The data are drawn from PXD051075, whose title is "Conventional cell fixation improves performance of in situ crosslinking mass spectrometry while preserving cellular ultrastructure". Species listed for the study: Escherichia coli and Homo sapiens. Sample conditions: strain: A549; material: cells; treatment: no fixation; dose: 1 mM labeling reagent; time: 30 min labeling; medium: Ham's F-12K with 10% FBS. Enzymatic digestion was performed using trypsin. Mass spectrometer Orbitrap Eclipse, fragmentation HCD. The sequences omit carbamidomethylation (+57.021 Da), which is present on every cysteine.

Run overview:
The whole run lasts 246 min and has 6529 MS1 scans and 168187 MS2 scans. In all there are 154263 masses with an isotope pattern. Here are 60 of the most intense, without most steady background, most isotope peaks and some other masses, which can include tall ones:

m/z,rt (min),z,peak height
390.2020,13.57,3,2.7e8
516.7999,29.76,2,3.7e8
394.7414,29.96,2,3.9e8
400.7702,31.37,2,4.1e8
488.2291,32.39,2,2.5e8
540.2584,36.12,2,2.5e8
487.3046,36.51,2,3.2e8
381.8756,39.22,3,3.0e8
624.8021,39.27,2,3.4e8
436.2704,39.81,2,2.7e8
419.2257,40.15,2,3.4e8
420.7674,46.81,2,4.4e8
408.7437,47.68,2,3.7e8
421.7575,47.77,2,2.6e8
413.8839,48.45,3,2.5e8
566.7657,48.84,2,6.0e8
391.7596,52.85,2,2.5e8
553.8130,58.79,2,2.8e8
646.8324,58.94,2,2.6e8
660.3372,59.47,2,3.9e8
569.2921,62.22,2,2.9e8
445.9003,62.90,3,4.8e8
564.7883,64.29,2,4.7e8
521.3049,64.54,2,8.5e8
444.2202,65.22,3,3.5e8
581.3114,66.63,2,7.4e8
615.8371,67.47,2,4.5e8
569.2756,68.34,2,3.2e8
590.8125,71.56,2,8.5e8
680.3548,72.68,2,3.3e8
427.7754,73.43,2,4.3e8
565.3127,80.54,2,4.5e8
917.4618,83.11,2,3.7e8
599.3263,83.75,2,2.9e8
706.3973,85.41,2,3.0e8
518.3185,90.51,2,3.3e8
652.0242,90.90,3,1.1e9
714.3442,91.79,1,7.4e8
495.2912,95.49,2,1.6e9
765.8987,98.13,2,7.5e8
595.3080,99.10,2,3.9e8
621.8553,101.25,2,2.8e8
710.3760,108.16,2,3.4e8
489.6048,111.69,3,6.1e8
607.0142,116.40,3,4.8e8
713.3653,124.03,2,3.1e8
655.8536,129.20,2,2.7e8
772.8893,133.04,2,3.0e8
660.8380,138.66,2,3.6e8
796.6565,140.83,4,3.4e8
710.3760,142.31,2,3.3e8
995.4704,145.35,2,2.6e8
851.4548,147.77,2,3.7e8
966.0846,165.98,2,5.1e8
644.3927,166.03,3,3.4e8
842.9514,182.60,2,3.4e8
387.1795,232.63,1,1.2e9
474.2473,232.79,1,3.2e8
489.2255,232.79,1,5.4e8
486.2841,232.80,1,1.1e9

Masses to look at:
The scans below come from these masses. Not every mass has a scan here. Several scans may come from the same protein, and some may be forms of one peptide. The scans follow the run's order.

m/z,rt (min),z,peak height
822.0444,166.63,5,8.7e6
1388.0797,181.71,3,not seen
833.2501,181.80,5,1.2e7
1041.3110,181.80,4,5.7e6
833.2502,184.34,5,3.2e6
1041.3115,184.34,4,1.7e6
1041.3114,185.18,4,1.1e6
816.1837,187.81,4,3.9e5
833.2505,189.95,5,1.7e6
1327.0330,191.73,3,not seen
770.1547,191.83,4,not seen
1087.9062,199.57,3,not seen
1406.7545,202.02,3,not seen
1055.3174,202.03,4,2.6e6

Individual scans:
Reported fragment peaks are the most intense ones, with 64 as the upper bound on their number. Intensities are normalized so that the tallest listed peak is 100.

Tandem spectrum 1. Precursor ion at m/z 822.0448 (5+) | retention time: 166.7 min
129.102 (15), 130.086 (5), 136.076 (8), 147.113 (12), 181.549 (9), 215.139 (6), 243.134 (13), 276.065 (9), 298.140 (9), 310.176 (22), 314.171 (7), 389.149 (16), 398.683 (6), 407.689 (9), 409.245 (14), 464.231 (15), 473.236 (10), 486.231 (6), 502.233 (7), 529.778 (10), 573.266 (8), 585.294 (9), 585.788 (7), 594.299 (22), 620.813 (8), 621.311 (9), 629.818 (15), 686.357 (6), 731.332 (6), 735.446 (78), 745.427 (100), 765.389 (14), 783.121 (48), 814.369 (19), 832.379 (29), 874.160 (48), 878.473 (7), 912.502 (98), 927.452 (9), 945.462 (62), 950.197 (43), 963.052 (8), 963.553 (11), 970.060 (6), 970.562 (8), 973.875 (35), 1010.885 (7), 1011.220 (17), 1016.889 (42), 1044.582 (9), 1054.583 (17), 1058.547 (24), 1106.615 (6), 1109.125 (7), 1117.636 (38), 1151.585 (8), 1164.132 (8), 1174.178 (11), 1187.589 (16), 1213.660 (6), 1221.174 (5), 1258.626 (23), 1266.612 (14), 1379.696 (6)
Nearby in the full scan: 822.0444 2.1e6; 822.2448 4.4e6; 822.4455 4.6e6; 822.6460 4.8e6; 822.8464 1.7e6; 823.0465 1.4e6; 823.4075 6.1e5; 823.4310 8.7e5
Best candidate: KDGNASGTTLLEALDCILPPTRPTDKPLRLPLQDVYK
Assignment confidence: high
Fragment assignments: 129.102 [y1-H2O], 130.086 [y1-NH3], 136.076 [imm. Y], 147.113 [y1], 215.139 [internal TL], 243.134 [internal LE], 276.065 [internal DC], 310.176 [y2], 314.171 [internal LEA], 389.149 [internal LDC], 407.689 [b9-H2O 2+], 409.245 [y3], 464.231 [b10-H2O 2+], 473.236 [b10 2+], 486.231 [b5], 502.233 [internal LDCI], 529.778 [b11 2+], 573.266 [b6], 585.294 [b12-H2O 2+], 585.788 [b12-NH3 2+], 594.299 [b12 2+], 620.813 [b13-H2O 2+], 621.311 [b13-H2O 2+ M+1], 629.818 [b13 2+], 686.357 [b14 2+], 731.332 [b8], 735.446 [y12 2+], 745.427 [y19 3+], 783.121 [y20 3+], 814.369 [b9-H2O], 832.379 [b9], 874.160 [y22 3+], 912.502 [y23 3+], 927.452 [b10-H2O], 945.462 [b10], 950.197 [y24 3+], 970.060 [y16 2+], 970.562 [y16 2+ M+1], 973.875 [y25 3+], 1016.889 [y26 3+], 1054.583 [y27 3+], 1058.547 [b11], 1109.125 [y19-NH3 2+], 1117.636 [y19 2+], 1174.178 [y20 2+], 1187.589 [b12], 1258.626 [b13]

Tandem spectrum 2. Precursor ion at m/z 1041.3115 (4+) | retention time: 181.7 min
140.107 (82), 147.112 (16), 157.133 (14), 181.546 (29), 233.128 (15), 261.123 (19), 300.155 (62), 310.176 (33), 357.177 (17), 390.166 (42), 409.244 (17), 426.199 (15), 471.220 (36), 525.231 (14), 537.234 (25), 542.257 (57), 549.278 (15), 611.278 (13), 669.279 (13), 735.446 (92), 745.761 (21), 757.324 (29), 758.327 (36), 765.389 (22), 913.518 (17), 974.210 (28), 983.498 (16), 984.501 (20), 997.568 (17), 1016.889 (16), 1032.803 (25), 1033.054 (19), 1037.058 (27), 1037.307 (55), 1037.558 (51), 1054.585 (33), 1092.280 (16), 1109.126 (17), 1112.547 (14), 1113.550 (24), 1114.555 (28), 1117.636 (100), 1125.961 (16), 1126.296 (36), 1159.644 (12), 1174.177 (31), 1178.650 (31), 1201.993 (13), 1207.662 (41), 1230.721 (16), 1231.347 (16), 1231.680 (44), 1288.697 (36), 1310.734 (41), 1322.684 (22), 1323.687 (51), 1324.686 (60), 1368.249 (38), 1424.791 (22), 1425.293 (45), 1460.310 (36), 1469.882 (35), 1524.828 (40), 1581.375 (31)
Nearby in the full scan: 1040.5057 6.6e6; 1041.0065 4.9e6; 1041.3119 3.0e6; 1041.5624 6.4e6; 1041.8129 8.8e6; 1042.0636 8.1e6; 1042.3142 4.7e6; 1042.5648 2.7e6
Relative to scan 1, this peptide measures about 56.03 Da heavier. The peaks in common include scan 1's y1, y2, y3, y12 2+, y19 2+, y20 2+, y26 3+ and y27 3+. Moved by the same mass: that scan's b5 to 542.257.
Best candidate: K(prop)DGNASGTTLLEALDCILPPTRPTDKPLRLPLQDVYK
Assignment confidence: high
Runners-up: (prop)-KDGNASGTTLLEALDCILPPTRPTDKPLRLPLQDVYK (very low)
Too few site-determining ions to place the modification firmly.
Fragment assignments (top candidate): 147.112 [y1], 157.133 [a1], 300.155 [b2], 310.176 [y2], 357.177 [b3], 409.244 [y3], 471.220 [b4], 525.231 [b5-NH3], 542.257 [b5], 549.278 [b11-NH3 2+], 611.278 [b6-H2O], 669.279 [b7-NH3], 735.446 [y12 2+], 1016.889 [y26 3+], 1037.058 [precursor-NH3 4+], 1037.307 [precursor-NH3 4+ M+1], 1037.558 [precursor-NH3 4+ M+2], 1054.585 [y27 3+], 1092.280 [y28 3+], 1109.126 [y19-NH3 2+], 1117.636 [y19 2+], 1125.961 [y29 3+], 1126.296 [y29 3+ M+1], 1159.644 [y30 3+], 1174.177 [y20 2+], 1178.650 [y31 3+], 1207.662 [y32 3+], 1230.721 [y21 2+], 1231.347 [y33 3+], 1231.680 [y33 3+ M+1], 1310.734 [y22 2+], 1368.249 [y23 2+], 1424.791 [y24 2+], 1425.293 [y24 2+ M+1], 1460.310 [y25 2+], 1469.882 [y12], 1524.828 [y26 2+], 1581.375 [y27 2+]

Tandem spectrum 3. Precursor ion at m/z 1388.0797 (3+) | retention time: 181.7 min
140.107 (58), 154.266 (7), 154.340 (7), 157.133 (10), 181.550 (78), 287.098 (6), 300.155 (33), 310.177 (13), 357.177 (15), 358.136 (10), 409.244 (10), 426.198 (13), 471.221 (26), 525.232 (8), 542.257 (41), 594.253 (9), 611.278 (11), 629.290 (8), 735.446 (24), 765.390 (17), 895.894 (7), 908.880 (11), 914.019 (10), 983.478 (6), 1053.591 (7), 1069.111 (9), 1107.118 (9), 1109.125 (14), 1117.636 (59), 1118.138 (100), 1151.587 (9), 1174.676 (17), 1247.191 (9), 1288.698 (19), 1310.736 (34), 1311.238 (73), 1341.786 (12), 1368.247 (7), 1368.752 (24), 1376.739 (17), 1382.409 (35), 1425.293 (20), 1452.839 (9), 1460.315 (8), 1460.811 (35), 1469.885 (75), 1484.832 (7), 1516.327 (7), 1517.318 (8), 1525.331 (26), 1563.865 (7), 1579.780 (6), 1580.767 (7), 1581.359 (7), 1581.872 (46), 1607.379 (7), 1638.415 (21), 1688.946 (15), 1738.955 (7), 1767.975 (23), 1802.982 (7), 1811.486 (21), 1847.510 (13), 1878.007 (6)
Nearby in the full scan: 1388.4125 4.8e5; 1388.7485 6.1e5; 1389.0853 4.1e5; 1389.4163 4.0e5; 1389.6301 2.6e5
Best candidate: K(prop)DGNASGTTLLEALDCILPPTRPTDKPLRLPLQDVYK
Assignment confidence: very low
Fragment assignments: 157.133 [a1], 287.098 [internal DGN], 300.155 [b2], 310.177 [y2], 357.177 [b3], 358.136 [internal DGNA], 409.244 [y3], 471.221 [b4], 525.232 [b5-NH3], 542.257 [b5], 611.278 [b6-H2O], 629.290 [b6], 735.446 [y12 2+], 983.478 [b10-H2O], 1069.111 [y18 2+], 1109.125 [y19-NH3 2+], 1117.636 [y19 2+], 1118.138 [y19 2+ M+1], 1310.736 [y22 2+], 1311.238 [y22 2+ M+1], 1341.786 [y11], 1368.247 [y23 2+], 1382.409 [precursor-NH3 3+], 1460.315 [y25 2+], 1469.885 [y12], 1516.327 [y26-NH3 2+], 1738.955 [y30 2+]

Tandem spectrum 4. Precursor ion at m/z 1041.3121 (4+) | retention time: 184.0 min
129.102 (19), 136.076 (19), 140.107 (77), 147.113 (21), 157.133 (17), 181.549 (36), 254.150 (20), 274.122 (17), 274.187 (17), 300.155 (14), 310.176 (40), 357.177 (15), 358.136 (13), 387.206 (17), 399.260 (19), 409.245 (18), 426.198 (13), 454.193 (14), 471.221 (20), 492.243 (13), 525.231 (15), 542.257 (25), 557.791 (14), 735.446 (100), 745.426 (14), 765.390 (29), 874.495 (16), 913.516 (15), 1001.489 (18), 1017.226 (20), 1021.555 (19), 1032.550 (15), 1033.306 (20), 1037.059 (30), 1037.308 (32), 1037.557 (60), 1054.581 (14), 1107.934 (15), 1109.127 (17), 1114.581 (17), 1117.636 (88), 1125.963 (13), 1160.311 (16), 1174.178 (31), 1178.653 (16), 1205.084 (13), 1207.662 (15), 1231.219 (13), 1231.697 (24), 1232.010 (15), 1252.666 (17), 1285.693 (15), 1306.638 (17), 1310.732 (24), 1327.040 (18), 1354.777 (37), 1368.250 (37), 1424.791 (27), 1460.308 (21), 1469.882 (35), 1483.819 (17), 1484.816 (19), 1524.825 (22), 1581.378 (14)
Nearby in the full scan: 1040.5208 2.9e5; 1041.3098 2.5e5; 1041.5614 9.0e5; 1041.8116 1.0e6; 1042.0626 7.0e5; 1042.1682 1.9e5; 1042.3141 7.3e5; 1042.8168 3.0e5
The same precursor as scan 2, but 2 min later. Shared peaks include scan 2's y24 2+, y25 2+, y26 2+, y27 2+, y27 3+, y29 3+, y31 3+ and y32 3+.
Best candidate: K(prop)DGNASGTTLLEALDCILPPTRPTDKPLRLPLQDVYK
Assignment confidence: high
Fragment assignments: 129.102 [y1-H2O], 136.076 [imm. Y], 147.113 [y1], 157.133 [a1], 274.122 [internal CI], 300.155 [b2], 310.176 [y2], 357.177 [b3], 358.136 [internal DGNA], 387.206 [internal CIL], 409.245 [y3], 454.193 [b4-NH3], 471.221 [b4], 492.243 [b10-H2O 2+], 525.231 [b5-NH3], 542.257 [b5], 557.791 [b11 2+], 735.446 [y12 2+], 745.426 [y19 3+], 1001.489 [b10], 1037.059 [precursor-NH3 4+], 1037.308 [precursor-NH3 4+ M+1], 1037.557 [precursor-NH3 4+ M+2], 1054.581 [y27 3+], 1109.127 [y19-NH3 2+], 1114.581 [b11], 1117.636 [y19 2+], 1125.963 [y29 3+], 1174.178 [y20 2+], 1178.653 [y31 3+], 1207.662 [y32 3+], 1310.732 [y22 2+], 1368.250 [y23 2+], 1424.791 [y24 2+], 1460.308 [y25 2+], 1469.882 [y12], 1524.825 [y26 2+], 1581.378 [y27 2+]

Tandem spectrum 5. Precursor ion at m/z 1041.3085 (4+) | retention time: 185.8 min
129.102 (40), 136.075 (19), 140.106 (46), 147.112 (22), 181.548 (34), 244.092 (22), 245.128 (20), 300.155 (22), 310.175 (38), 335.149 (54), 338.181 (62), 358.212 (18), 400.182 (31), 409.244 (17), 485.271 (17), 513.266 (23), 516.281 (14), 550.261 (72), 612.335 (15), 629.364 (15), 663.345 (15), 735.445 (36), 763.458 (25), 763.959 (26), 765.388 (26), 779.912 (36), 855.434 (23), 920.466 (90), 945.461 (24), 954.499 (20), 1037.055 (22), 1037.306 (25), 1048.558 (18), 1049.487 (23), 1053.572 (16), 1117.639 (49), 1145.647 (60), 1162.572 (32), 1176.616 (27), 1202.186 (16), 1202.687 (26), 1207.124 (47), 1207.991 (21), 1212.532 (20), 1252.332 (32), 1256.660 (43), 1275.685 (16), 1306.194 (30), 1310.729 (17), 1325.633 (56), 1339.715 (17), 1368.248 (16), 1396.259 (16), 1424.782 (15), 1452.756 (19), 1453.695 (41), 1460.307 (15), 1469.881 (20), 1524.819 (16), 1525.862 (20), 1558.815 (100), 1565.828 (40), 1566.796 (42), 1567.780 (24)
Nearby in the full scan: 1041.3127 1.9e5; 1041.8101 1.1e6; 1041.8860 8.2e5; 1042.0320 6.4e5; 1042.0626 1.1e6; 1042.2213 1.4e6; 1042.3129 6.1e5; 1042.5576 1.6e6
Best candidate: none found

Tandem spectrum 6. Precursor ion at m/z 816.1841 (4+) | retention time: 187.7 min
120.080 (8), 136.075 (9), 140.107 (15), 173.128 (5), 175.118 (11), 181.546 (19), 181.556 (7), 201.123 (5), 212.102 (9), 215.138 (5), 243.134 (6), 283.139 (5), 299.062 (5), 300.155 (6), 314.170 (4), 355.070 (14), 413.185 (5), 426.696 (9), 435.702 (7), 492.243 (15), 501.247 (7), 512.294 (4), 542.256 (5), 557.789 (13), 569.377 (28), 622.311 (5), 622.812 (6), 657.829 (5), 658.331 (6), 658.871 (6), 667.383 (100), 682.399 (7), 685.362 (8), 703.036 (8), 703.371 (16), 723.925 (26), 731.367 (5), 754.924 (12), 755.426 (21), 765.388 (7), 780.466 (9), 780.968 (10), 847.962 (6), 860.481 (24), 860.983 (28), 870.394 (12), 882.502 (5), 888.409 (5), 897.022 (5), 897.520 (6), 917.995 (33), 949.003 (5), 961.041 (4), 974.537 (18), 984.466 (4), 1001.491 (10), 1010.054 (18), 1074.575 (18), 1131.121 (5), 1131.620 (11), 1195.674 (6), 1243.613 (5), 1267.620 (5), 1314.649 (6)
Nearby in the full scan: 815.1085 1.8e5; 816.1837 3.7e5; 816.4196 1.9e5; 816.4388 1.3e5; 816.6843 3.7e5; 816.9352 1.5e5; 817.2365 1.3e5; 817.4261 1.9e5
Against scan 2, the neutral mass is about 900.51 Da lighter. Recurring here: scan 2's b2 and b5. Moved by the same mass, divided by the ion's charge: that scan's y12 to 569.377 (y4 here), y19 2+ to 667.383 (y11 2+ here), y20 2+ to 723.925 (y12 2+ here), y21 2+ to 780.466 (y13 2+ here), y22 2+ to 860.481 (y14 2+ here).
Best candidate: (prop)-KDGNASGTTLLEALDCILPPTRPTDK(prop)PLR
Assignment confidence: low
Runners-up: K(prop)DGNASGTTLLEALDCILPPTRPTDK(prop)PLR (very low)
Too few site-determining ions to place the modification firmly.
Fragment assignments (top candidate): 175.118 [y1], 215.138 [internal TL], 243.134 [internal LE], 300.155 [b2], 314.170 [internal LEA], 435.702 [b9-H2O 2+], 492.243 [b10-H2O 2+], 501.247 [b10 2+], 542.256 [b5], 557.789 [b11 2+], 569.377 [y4], 622.311 [b12 2+], 622.812 [b12 2+ M+1], 657.829 [b13 2+], 658.331 [b13 2+ M+1], 658.871 [y11-NH3 2+], 667.383 [y11 2+], 723.925 [y12 2+], 780.466 [y13 2+], 780.968 [y13 2+ M+1], 860.481 [y14 2+], 860.983 [y14 2+ M+1], 870.394 [b9-H2O], 882.502 [y7], 888.409 [b9], 917.995 [y15 2+], 974.537 [y16 2+], 984.466 [b10-NH3], 1001.491 [b10], 1010.054 [y17 2+], 1074.575 [y18 2+], 1131.121 [y19 2+], 1131.620 [y19 2+ M+1], 1243.613 [b12], 1314.649 [b13]

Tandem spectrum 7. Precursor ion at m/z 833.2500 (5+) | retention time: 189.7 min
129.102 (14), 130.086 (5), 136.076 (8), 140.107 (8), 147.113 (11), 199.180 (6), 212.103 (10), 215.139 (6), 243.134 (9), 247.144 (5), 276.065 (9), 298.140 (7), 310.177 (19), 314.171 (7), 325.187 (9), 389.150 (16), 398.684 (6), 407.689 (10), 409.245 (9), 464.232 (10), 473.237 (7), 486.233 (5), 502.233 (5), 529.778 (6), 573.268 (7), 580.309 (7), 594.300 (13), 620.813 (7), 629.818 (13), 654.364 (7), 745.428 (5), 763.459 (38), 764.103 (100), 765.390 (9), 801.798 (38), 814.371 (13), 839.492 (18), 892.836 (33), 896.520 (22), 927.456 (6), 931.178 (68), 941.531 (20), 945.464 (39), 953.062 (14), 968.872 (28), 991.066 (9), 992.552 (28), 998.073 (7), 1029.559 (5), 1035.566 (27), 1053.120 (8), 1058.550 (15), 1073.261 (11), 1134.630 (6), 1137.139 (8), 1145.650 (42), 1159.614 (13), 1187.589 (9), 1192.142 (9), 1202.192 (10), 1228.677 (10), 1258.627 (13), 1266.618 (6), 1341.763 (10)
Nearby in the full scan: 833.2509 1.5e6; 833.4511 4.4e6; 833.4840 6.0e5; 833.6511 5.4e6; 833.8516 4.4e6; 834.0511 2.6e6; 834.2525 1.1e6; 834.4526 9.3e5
Best candidate: KDGNASGTTLLEALDCILPPTRPTDK(prop)PLRLPLQDVYK
Assignment confidence: low
Fragment assignments: 129.102 [y1-H2O], 130.086 [y1-NH3], 136.076 [imm. Y], 147.113 [y1], 215.139 [internal TL], 243.134 [internal LE], 276.065 [internal DC], 310.177 [y2], 314.171 [internal LEA], 389.150 [internal LDC], 407.689 [b9-H2O 2+], 409.245 [y3], 464.232 [b10-H2O 2+], 473.237 [b10 2+], 486.233 [b5], 502.233 [internal LDCI], 529.778 [b11 2+], 573.268 [b6], 594.300 [b12 2+], 620.813 [b13-H2O 2+], 629.818 [b13 2+], 763.459 [y12 2+], 764.103 [y19 3+], 801.798 [y20 3+], 814.371 [b9-H2O], 839.492 [y21 3+], 892.836 [y22 3+], 927.456 [b10-H2O], 931.178 [y23 3+], 945.464 [b10], 968.872 [y24 3+], 992.552 [y25 3+], 998.073 [y16 2+], 1035.566 [y26 3+], 1058.550 [b11], 1073.261 [y27 3+], 1137.139 [y19-NH3 2+], 1145.650 [y19 2+], 1187.589 [b12], 1202.192 [y20 2+], 1258.627 [b13]

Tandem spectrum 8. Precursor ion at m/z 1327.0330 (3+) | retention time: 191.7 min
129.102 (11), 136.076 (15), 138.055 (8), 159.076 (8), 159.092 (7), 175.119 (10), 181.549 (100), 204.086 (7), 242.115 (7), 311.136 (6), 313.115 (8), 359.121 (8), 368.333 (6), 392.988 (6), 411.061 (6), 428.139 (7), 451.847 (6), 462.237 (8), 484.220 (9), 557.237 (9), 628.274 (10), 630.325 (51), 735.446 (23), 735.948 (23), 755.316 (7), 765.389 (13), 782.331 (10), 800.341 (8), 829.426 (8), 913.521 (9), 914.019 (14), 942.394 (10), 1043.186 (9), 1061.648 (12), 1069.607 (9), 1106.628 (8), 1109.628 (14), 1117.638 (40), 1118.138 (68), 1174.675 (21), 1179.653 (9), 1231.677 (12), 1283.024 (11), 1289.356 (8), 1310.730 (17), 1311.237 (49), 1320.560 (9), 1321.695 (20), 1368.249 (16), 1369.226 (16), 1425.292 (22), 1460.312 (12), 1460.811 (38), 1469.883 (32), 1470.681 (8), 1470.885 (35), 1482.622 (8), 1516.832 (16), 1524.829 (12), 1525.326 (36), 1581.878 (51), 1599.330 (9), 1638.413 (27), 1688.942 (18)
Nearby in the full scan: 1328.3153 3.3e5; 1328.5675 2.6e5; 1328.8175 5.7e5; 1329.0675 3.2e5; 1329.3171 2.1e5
Best candidate: unassigned

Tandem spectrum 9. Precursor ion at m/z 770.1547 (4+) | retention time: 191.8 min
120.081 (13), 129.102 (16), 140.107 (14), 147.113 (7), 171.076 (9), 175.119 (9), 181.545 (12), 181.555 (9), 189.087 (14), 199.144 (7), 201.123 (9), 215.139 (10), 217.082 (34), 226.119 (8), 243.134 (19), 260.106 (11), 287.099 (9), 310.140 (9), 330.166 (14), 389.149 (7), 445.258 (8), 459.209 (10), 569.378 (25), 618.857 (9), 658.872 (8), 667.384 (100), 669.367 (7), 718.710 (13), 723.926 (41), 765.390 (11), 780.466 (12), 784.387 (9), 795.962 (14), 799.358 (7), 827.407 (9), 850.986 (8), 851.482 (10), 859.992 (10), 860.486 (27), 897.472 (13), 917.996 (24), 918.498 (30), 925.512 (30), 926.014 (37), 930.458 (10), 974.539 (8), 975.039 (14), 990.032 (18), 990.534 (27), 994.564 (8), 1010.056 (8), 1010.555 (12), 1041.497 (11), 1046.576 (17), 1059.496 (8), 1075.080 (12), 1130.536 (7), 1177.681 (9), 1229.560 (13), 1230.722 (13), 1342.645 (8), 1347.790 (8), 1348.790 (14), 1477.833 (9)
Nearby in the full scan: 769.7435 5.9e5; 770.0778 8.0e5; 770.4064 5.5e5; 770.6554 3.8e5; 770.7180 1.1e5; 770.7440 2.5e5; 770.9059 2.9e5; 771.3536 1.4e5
Best candidate: DGNASGTTLLEALDCILPPTRPTDK(prop)PLR
Assignment confidence: very low
Fragment assignments: 175.119 [y1], 287.099 [b3], 389.149 [internal LDC], 445.258 [y11 3+], 569.378 [y4], 618.857 [y10 2+], 658.872 [y11-NH3 2+], 667.384 [y11 2+], 723.926 [y12 2+], 780.466 [y13 2+], 799.358 [b9-H2O], 851.482 [y14-H2O 2+], 860.486 [y14 2+], 917.996 [y15 2+], 918.498 [y15 2+ M+1], 930.458 [b10], 974.539 [y16 2+], 975.039 [y16 2+ M+1], 1010.056 [y17 2+], 1010.555 [y17 2+ M+1], 1059.496 [b11], 1130.536 [b12]

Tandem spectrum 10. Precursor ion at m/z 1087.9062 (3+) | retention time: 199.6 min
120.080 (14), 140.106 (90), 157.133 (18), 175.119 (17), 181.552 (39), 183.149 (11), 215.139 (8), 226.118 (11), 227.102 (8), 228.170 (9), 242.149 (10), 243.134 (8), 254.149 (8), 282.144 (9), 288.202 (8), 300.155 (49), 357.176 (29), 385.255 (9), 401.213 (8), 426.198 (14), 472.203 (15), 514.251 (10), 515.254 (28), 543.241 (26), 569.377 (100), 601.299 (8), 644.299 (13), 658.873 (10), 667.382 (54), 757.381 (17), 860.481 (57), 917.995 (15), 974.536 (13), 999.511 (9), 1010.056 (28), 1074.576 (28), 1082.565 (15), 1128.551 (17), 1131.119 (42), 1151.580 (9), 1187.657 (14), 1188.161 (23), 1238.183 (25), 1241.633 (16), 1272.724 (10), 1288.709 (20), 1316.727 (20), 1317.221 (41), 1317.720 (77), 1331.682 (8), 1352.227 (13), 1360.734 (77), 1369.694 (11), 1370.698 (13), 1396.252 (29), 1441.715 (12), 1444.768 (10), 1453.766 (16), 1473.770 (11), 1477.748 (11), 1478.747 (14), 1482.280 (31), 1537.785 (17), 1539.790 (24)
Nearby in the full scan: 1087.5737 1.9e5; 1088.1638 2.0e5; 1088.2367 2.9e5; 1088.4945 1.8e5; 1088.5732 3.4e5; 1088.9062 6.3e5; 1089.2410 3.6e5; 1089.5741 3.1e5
Relative to scan 2, this peptide measures about 900.52 Da lighter. Recurring here: scan 2's b2 and b3. Moved by the same mass, divided by the ion's charge: that scan's y19 2+ to 667.382 (y11 2+ here), y22 2+ to 860.481 (y14 2+ here), y23 2+ to 917.995 (y15 2+ here), y24 2+ to 974.536 (y16 2+ here), y25 2+ to 1010.056 (y17 2+ here).
Best candidate: K(prop)DGNASGTTLLEALDCILPPTRPTDK(prop)PLR
Assignment confidence: high
Fragment assignments: 157.133 [a1], 175.119 [y1], 215.139 [internal TL], 243.134 [internal LE], 282.144 [b2-H2O], 288.202 [y2], 300.155 [b2], 357.176 [b3], 385.255 [y3], 569.377 [y4], 658.873 [y11-NH3 2+], 667.382 [y11 2+], 860.481 [y14 2+], 917.995 [y15 2+], 974.536 [y16 2+], 1010.056 [y17 2+], 1074.576 [y18 2+], 1131.119 [y19 2+], 1187.657 [y20 2+], 1188.161 [y20 2+ M+1], 1238.183 [y21 2+], 1288.709 [y22 2+], 1316.727 [y11-NH3], 1317.221 [y23 2+], 1317.720 [y23 2+ M+1], 1352.227 [y24-NH3 2+], 1360.734 [y24 2+], 1396.252 [y25 2+], 1444.768 [y26-NH3 2+], 1478.747 [b27-H2O 2+]

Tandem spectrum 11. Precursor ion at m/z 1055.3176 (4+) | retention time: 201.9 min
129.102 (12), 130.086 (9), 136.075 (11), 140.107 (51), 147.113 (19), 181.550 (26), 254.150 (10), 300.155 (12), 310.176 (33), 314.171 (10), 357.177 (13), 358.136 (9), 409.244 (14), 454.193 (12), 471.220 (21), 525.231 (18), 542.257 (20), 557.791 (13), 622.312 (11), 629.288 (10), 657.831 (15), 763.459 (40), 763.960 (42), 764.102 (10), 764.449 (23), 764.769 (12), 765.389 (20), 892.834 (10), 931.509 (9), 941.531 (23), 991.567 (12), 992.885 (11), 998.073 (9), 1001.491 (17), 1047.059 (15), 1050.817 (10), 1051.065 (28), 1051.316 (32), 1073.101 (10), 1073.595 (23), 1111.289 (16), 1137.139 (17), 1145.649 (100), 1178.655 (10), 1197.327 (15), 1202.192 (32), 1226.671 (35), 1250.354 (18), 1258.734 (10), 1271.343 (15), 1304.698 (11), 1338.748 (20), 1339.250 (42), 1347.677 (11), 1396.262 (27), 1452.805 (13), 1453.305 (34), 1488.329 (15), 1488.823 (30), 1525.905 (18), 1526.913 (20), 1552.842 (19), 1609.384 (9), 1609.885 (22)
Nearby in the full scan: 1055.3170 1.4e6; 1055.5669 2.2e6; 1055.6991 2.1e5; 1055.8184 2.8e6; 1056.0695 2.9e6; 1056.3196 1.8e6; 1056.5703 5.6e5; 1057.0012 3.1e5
Compared with scan 4, this peptide measures about 56.02 Da heavier. Shared peaks include scan 4's b3, b4, b5, b10, b11 2+, y1, y2 and y3. Shifted by that mass, divided by the ion's charge: that scan's y12 to 1525.905, y12 2+ to 763.459, y19 2+ to 1145.649, y19 3+ to 764.102, y20 2+ to 1202.192.
Best candidate: K(prop)DGNASGTTLLEALDCILPPTRPTDK(prop)PLRLPLQDVYK
Assignment confidence: high
Fragment assignments: 129.102 [y1-H2O], 130.086 [y1-NH3], 136.075 [imm. Y], 147.113 [y1], 300.155 [b2], 310.176 [y2], 314.171 [internal LEA], 357.177 [b3], 358.136 [internal DGNA], 409.244 [y3], 454.193 [b4-NH3], 471.220 [b4], 525.231 [b5-NH3], 542.257 [b5], 557.791 [b11 2+], 622.312 [b12 2+], 629.288 [b6], 657.831 [b13 2+], 763.459 [y12 2+], 763.960 [y12 2+ M+1], 764.102 [y19 3+], 892.834 [y22 3+], 998.073 [y16 2+], 1001.491 [b10], 1050.817 [precursor-H2O 4+], 1051.065 [precursor-NH3 4+], 1051.316 [precursor-NH3 4+ M+1], 1137.139 [y19-NH3 2+], 1145.649 [y19 2+], 1197.327 [y31 3+], 1202.192 [y20 2+], 1258.734 [y21 2+], 1338.748 [y22 2+], 1339.250 [y22 2+ M+1], 1396.262 [y23 2+], 1452.805 [y24 2+], 1453.305 [y24 2+ M+1], 1488.329 [y25 2+], 1488.823 [y25 2+ M+1], 1525.905 [y12], 1526.913 [y12 M+1], 1552.842 [y26 2+], 1609.384 [y27 2+], 1609.885 [y27 2+ M+1]

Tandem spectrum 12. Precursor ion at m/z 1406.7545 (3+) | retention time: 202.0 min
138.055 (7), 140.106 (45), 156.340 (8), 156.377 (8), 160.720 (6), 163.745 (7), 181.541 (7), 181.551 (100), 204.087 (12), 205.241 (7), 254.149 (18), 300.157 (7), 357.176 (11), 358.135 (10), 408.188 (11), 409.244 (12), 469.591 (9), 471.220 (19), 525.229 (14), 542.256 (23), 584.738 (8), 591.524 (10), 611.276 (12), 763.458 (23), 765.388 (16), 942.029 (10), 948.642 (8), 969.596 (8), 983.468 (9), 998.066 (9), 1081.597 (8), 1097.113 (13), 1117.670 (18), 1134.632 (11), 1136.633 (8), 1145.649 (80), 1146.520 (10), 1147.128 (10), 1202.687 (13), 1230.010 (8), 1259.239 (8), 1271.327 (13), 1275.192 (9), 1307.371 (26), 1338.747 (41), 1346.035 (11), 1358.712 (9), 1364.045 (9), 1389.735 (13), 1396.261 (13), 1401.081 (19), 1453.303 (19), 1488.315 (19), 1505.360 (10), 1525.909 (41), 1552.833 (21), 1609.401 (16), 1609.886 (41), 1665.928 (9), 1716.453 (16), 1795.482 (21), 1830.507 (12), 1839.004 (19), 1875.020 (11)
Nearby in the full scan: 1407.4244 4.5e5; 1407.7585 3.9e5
Same neutral mass as scan 11, in a different charge state and at about the same time. Shared peaks include that scan's y12, y12 2+, y16 2+, y19 2+, y22 2+, y23 2+, y25 2+ and y26 2+.
Best candidate: K(prop)DGNASGTTLLEALDCILPPTRPTDK(prop)PLRLPLQDVYK
Assignment confidence: high
Fragment assignments: 300.157 [b2], 357.176 [b3], 358.135 [internal DGNA], 409.244 [y3], 471.220 [b4], 525.229 [b5-NH3], 542.256 [b5], 611.276 [b6-H2O], 763.458 [y12 2+], 983.468 [b10-H2O], 998.066 [y16 2+], 1097.113 [y18 2+], 1136.633 [y19-H2O 2+], 1145.649 [y19 2+], 1338.747 [y22 2+], 1396.261 [y23 2+], 1401.081 [precursor-NH3 3+], 1488.315 [y25 2+], 1525.909 [y12], 1552.833 [y26 2+], 1665.928 [y28 2+], 1716.453 [y29 2+], 1795.482 [y31 2+]

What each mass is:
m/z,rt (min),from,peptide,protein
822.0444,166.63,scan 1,KDGNASGTTLLEALDCILPPTRPTDKPLRLPLQDVYK,EEF1A1 (or a close relative)
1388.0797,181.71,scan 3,K(prop)DGNASGTTLLEALDCILPPTRPTDKPLRLPLQDVYK (only a guess),"EEF1A1 (or a close relative), if the peptide is right"
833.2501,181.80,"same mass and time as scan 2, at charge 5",K(prop)DGNASGTTLLEALDCILPPTRPTDKPLRLPLQDVYK (site uncertain),EEF1A1 (or a close relative)
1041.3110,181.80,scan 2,K(prop)DGNASGTTLLEALDCILPPTRPTDKPLRLPLQDVYK (site uncertain),EEF1A1 (or a close relative)
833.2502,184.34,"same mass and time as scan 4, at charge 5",K(prop)DGNASGTTLLEALDCILPPTRPTDKPLRLPLQDVYK,EEF1A1 (or a close relative)
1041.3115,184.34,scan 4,K(prop)DGNASGTTLLEALDCILPPTRPTDKPLRLPLQDVYK,EEF1A1 (or a close relative)
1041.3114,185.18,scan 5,unassigned,-
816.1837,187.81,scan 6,(prop)-KDGNASGTTLLEALDCILPPTRPTDK(prop)PLR (uncertain),"EEF1A1 (or a close relative), if the peptide is right"
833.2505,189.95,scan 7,KDGNASGTTLLEALDCILPPTRPTDK(prop)PLRLPLQDVYK (only a guess),"EEF1A1 (or a close relative), if the peptide is right"
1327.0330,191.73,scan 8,unassigned,-
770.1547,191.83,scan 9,DGNASGTTLLEALDCILPPTRPTDK(prop)PLR (only a guess),"EEF1A1 (or a close relative), if the peptide is right"
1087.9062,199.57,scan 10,K(prop)DGNASGTTLLEALDCILPPTRPTDK(prop)PLR,EEF1A1 (or a close relative)
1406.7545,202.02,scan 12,K(prop)DGNASGTTLLEALDCILPPTRPTDK(prop)PLRLPLQDVYK,EEF1A1 (or a close relative)
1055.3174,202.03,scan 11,K(prop)DGNASGTTLLEALDCILPPTRPTDK(prop)PLRLPLQDVYK,EEF1A1 (or a close relative)

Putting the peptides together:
- Scans 1, 2, 4, 10, 11 and 12: 2 peptides of Elongation factor 1-alpha 1 (EEF1A1, P68104). These scans cover residues 219-255 of its 462 residues. Each could also come from a close relative. Scans 3, 6, 7 and 9 may belong here too.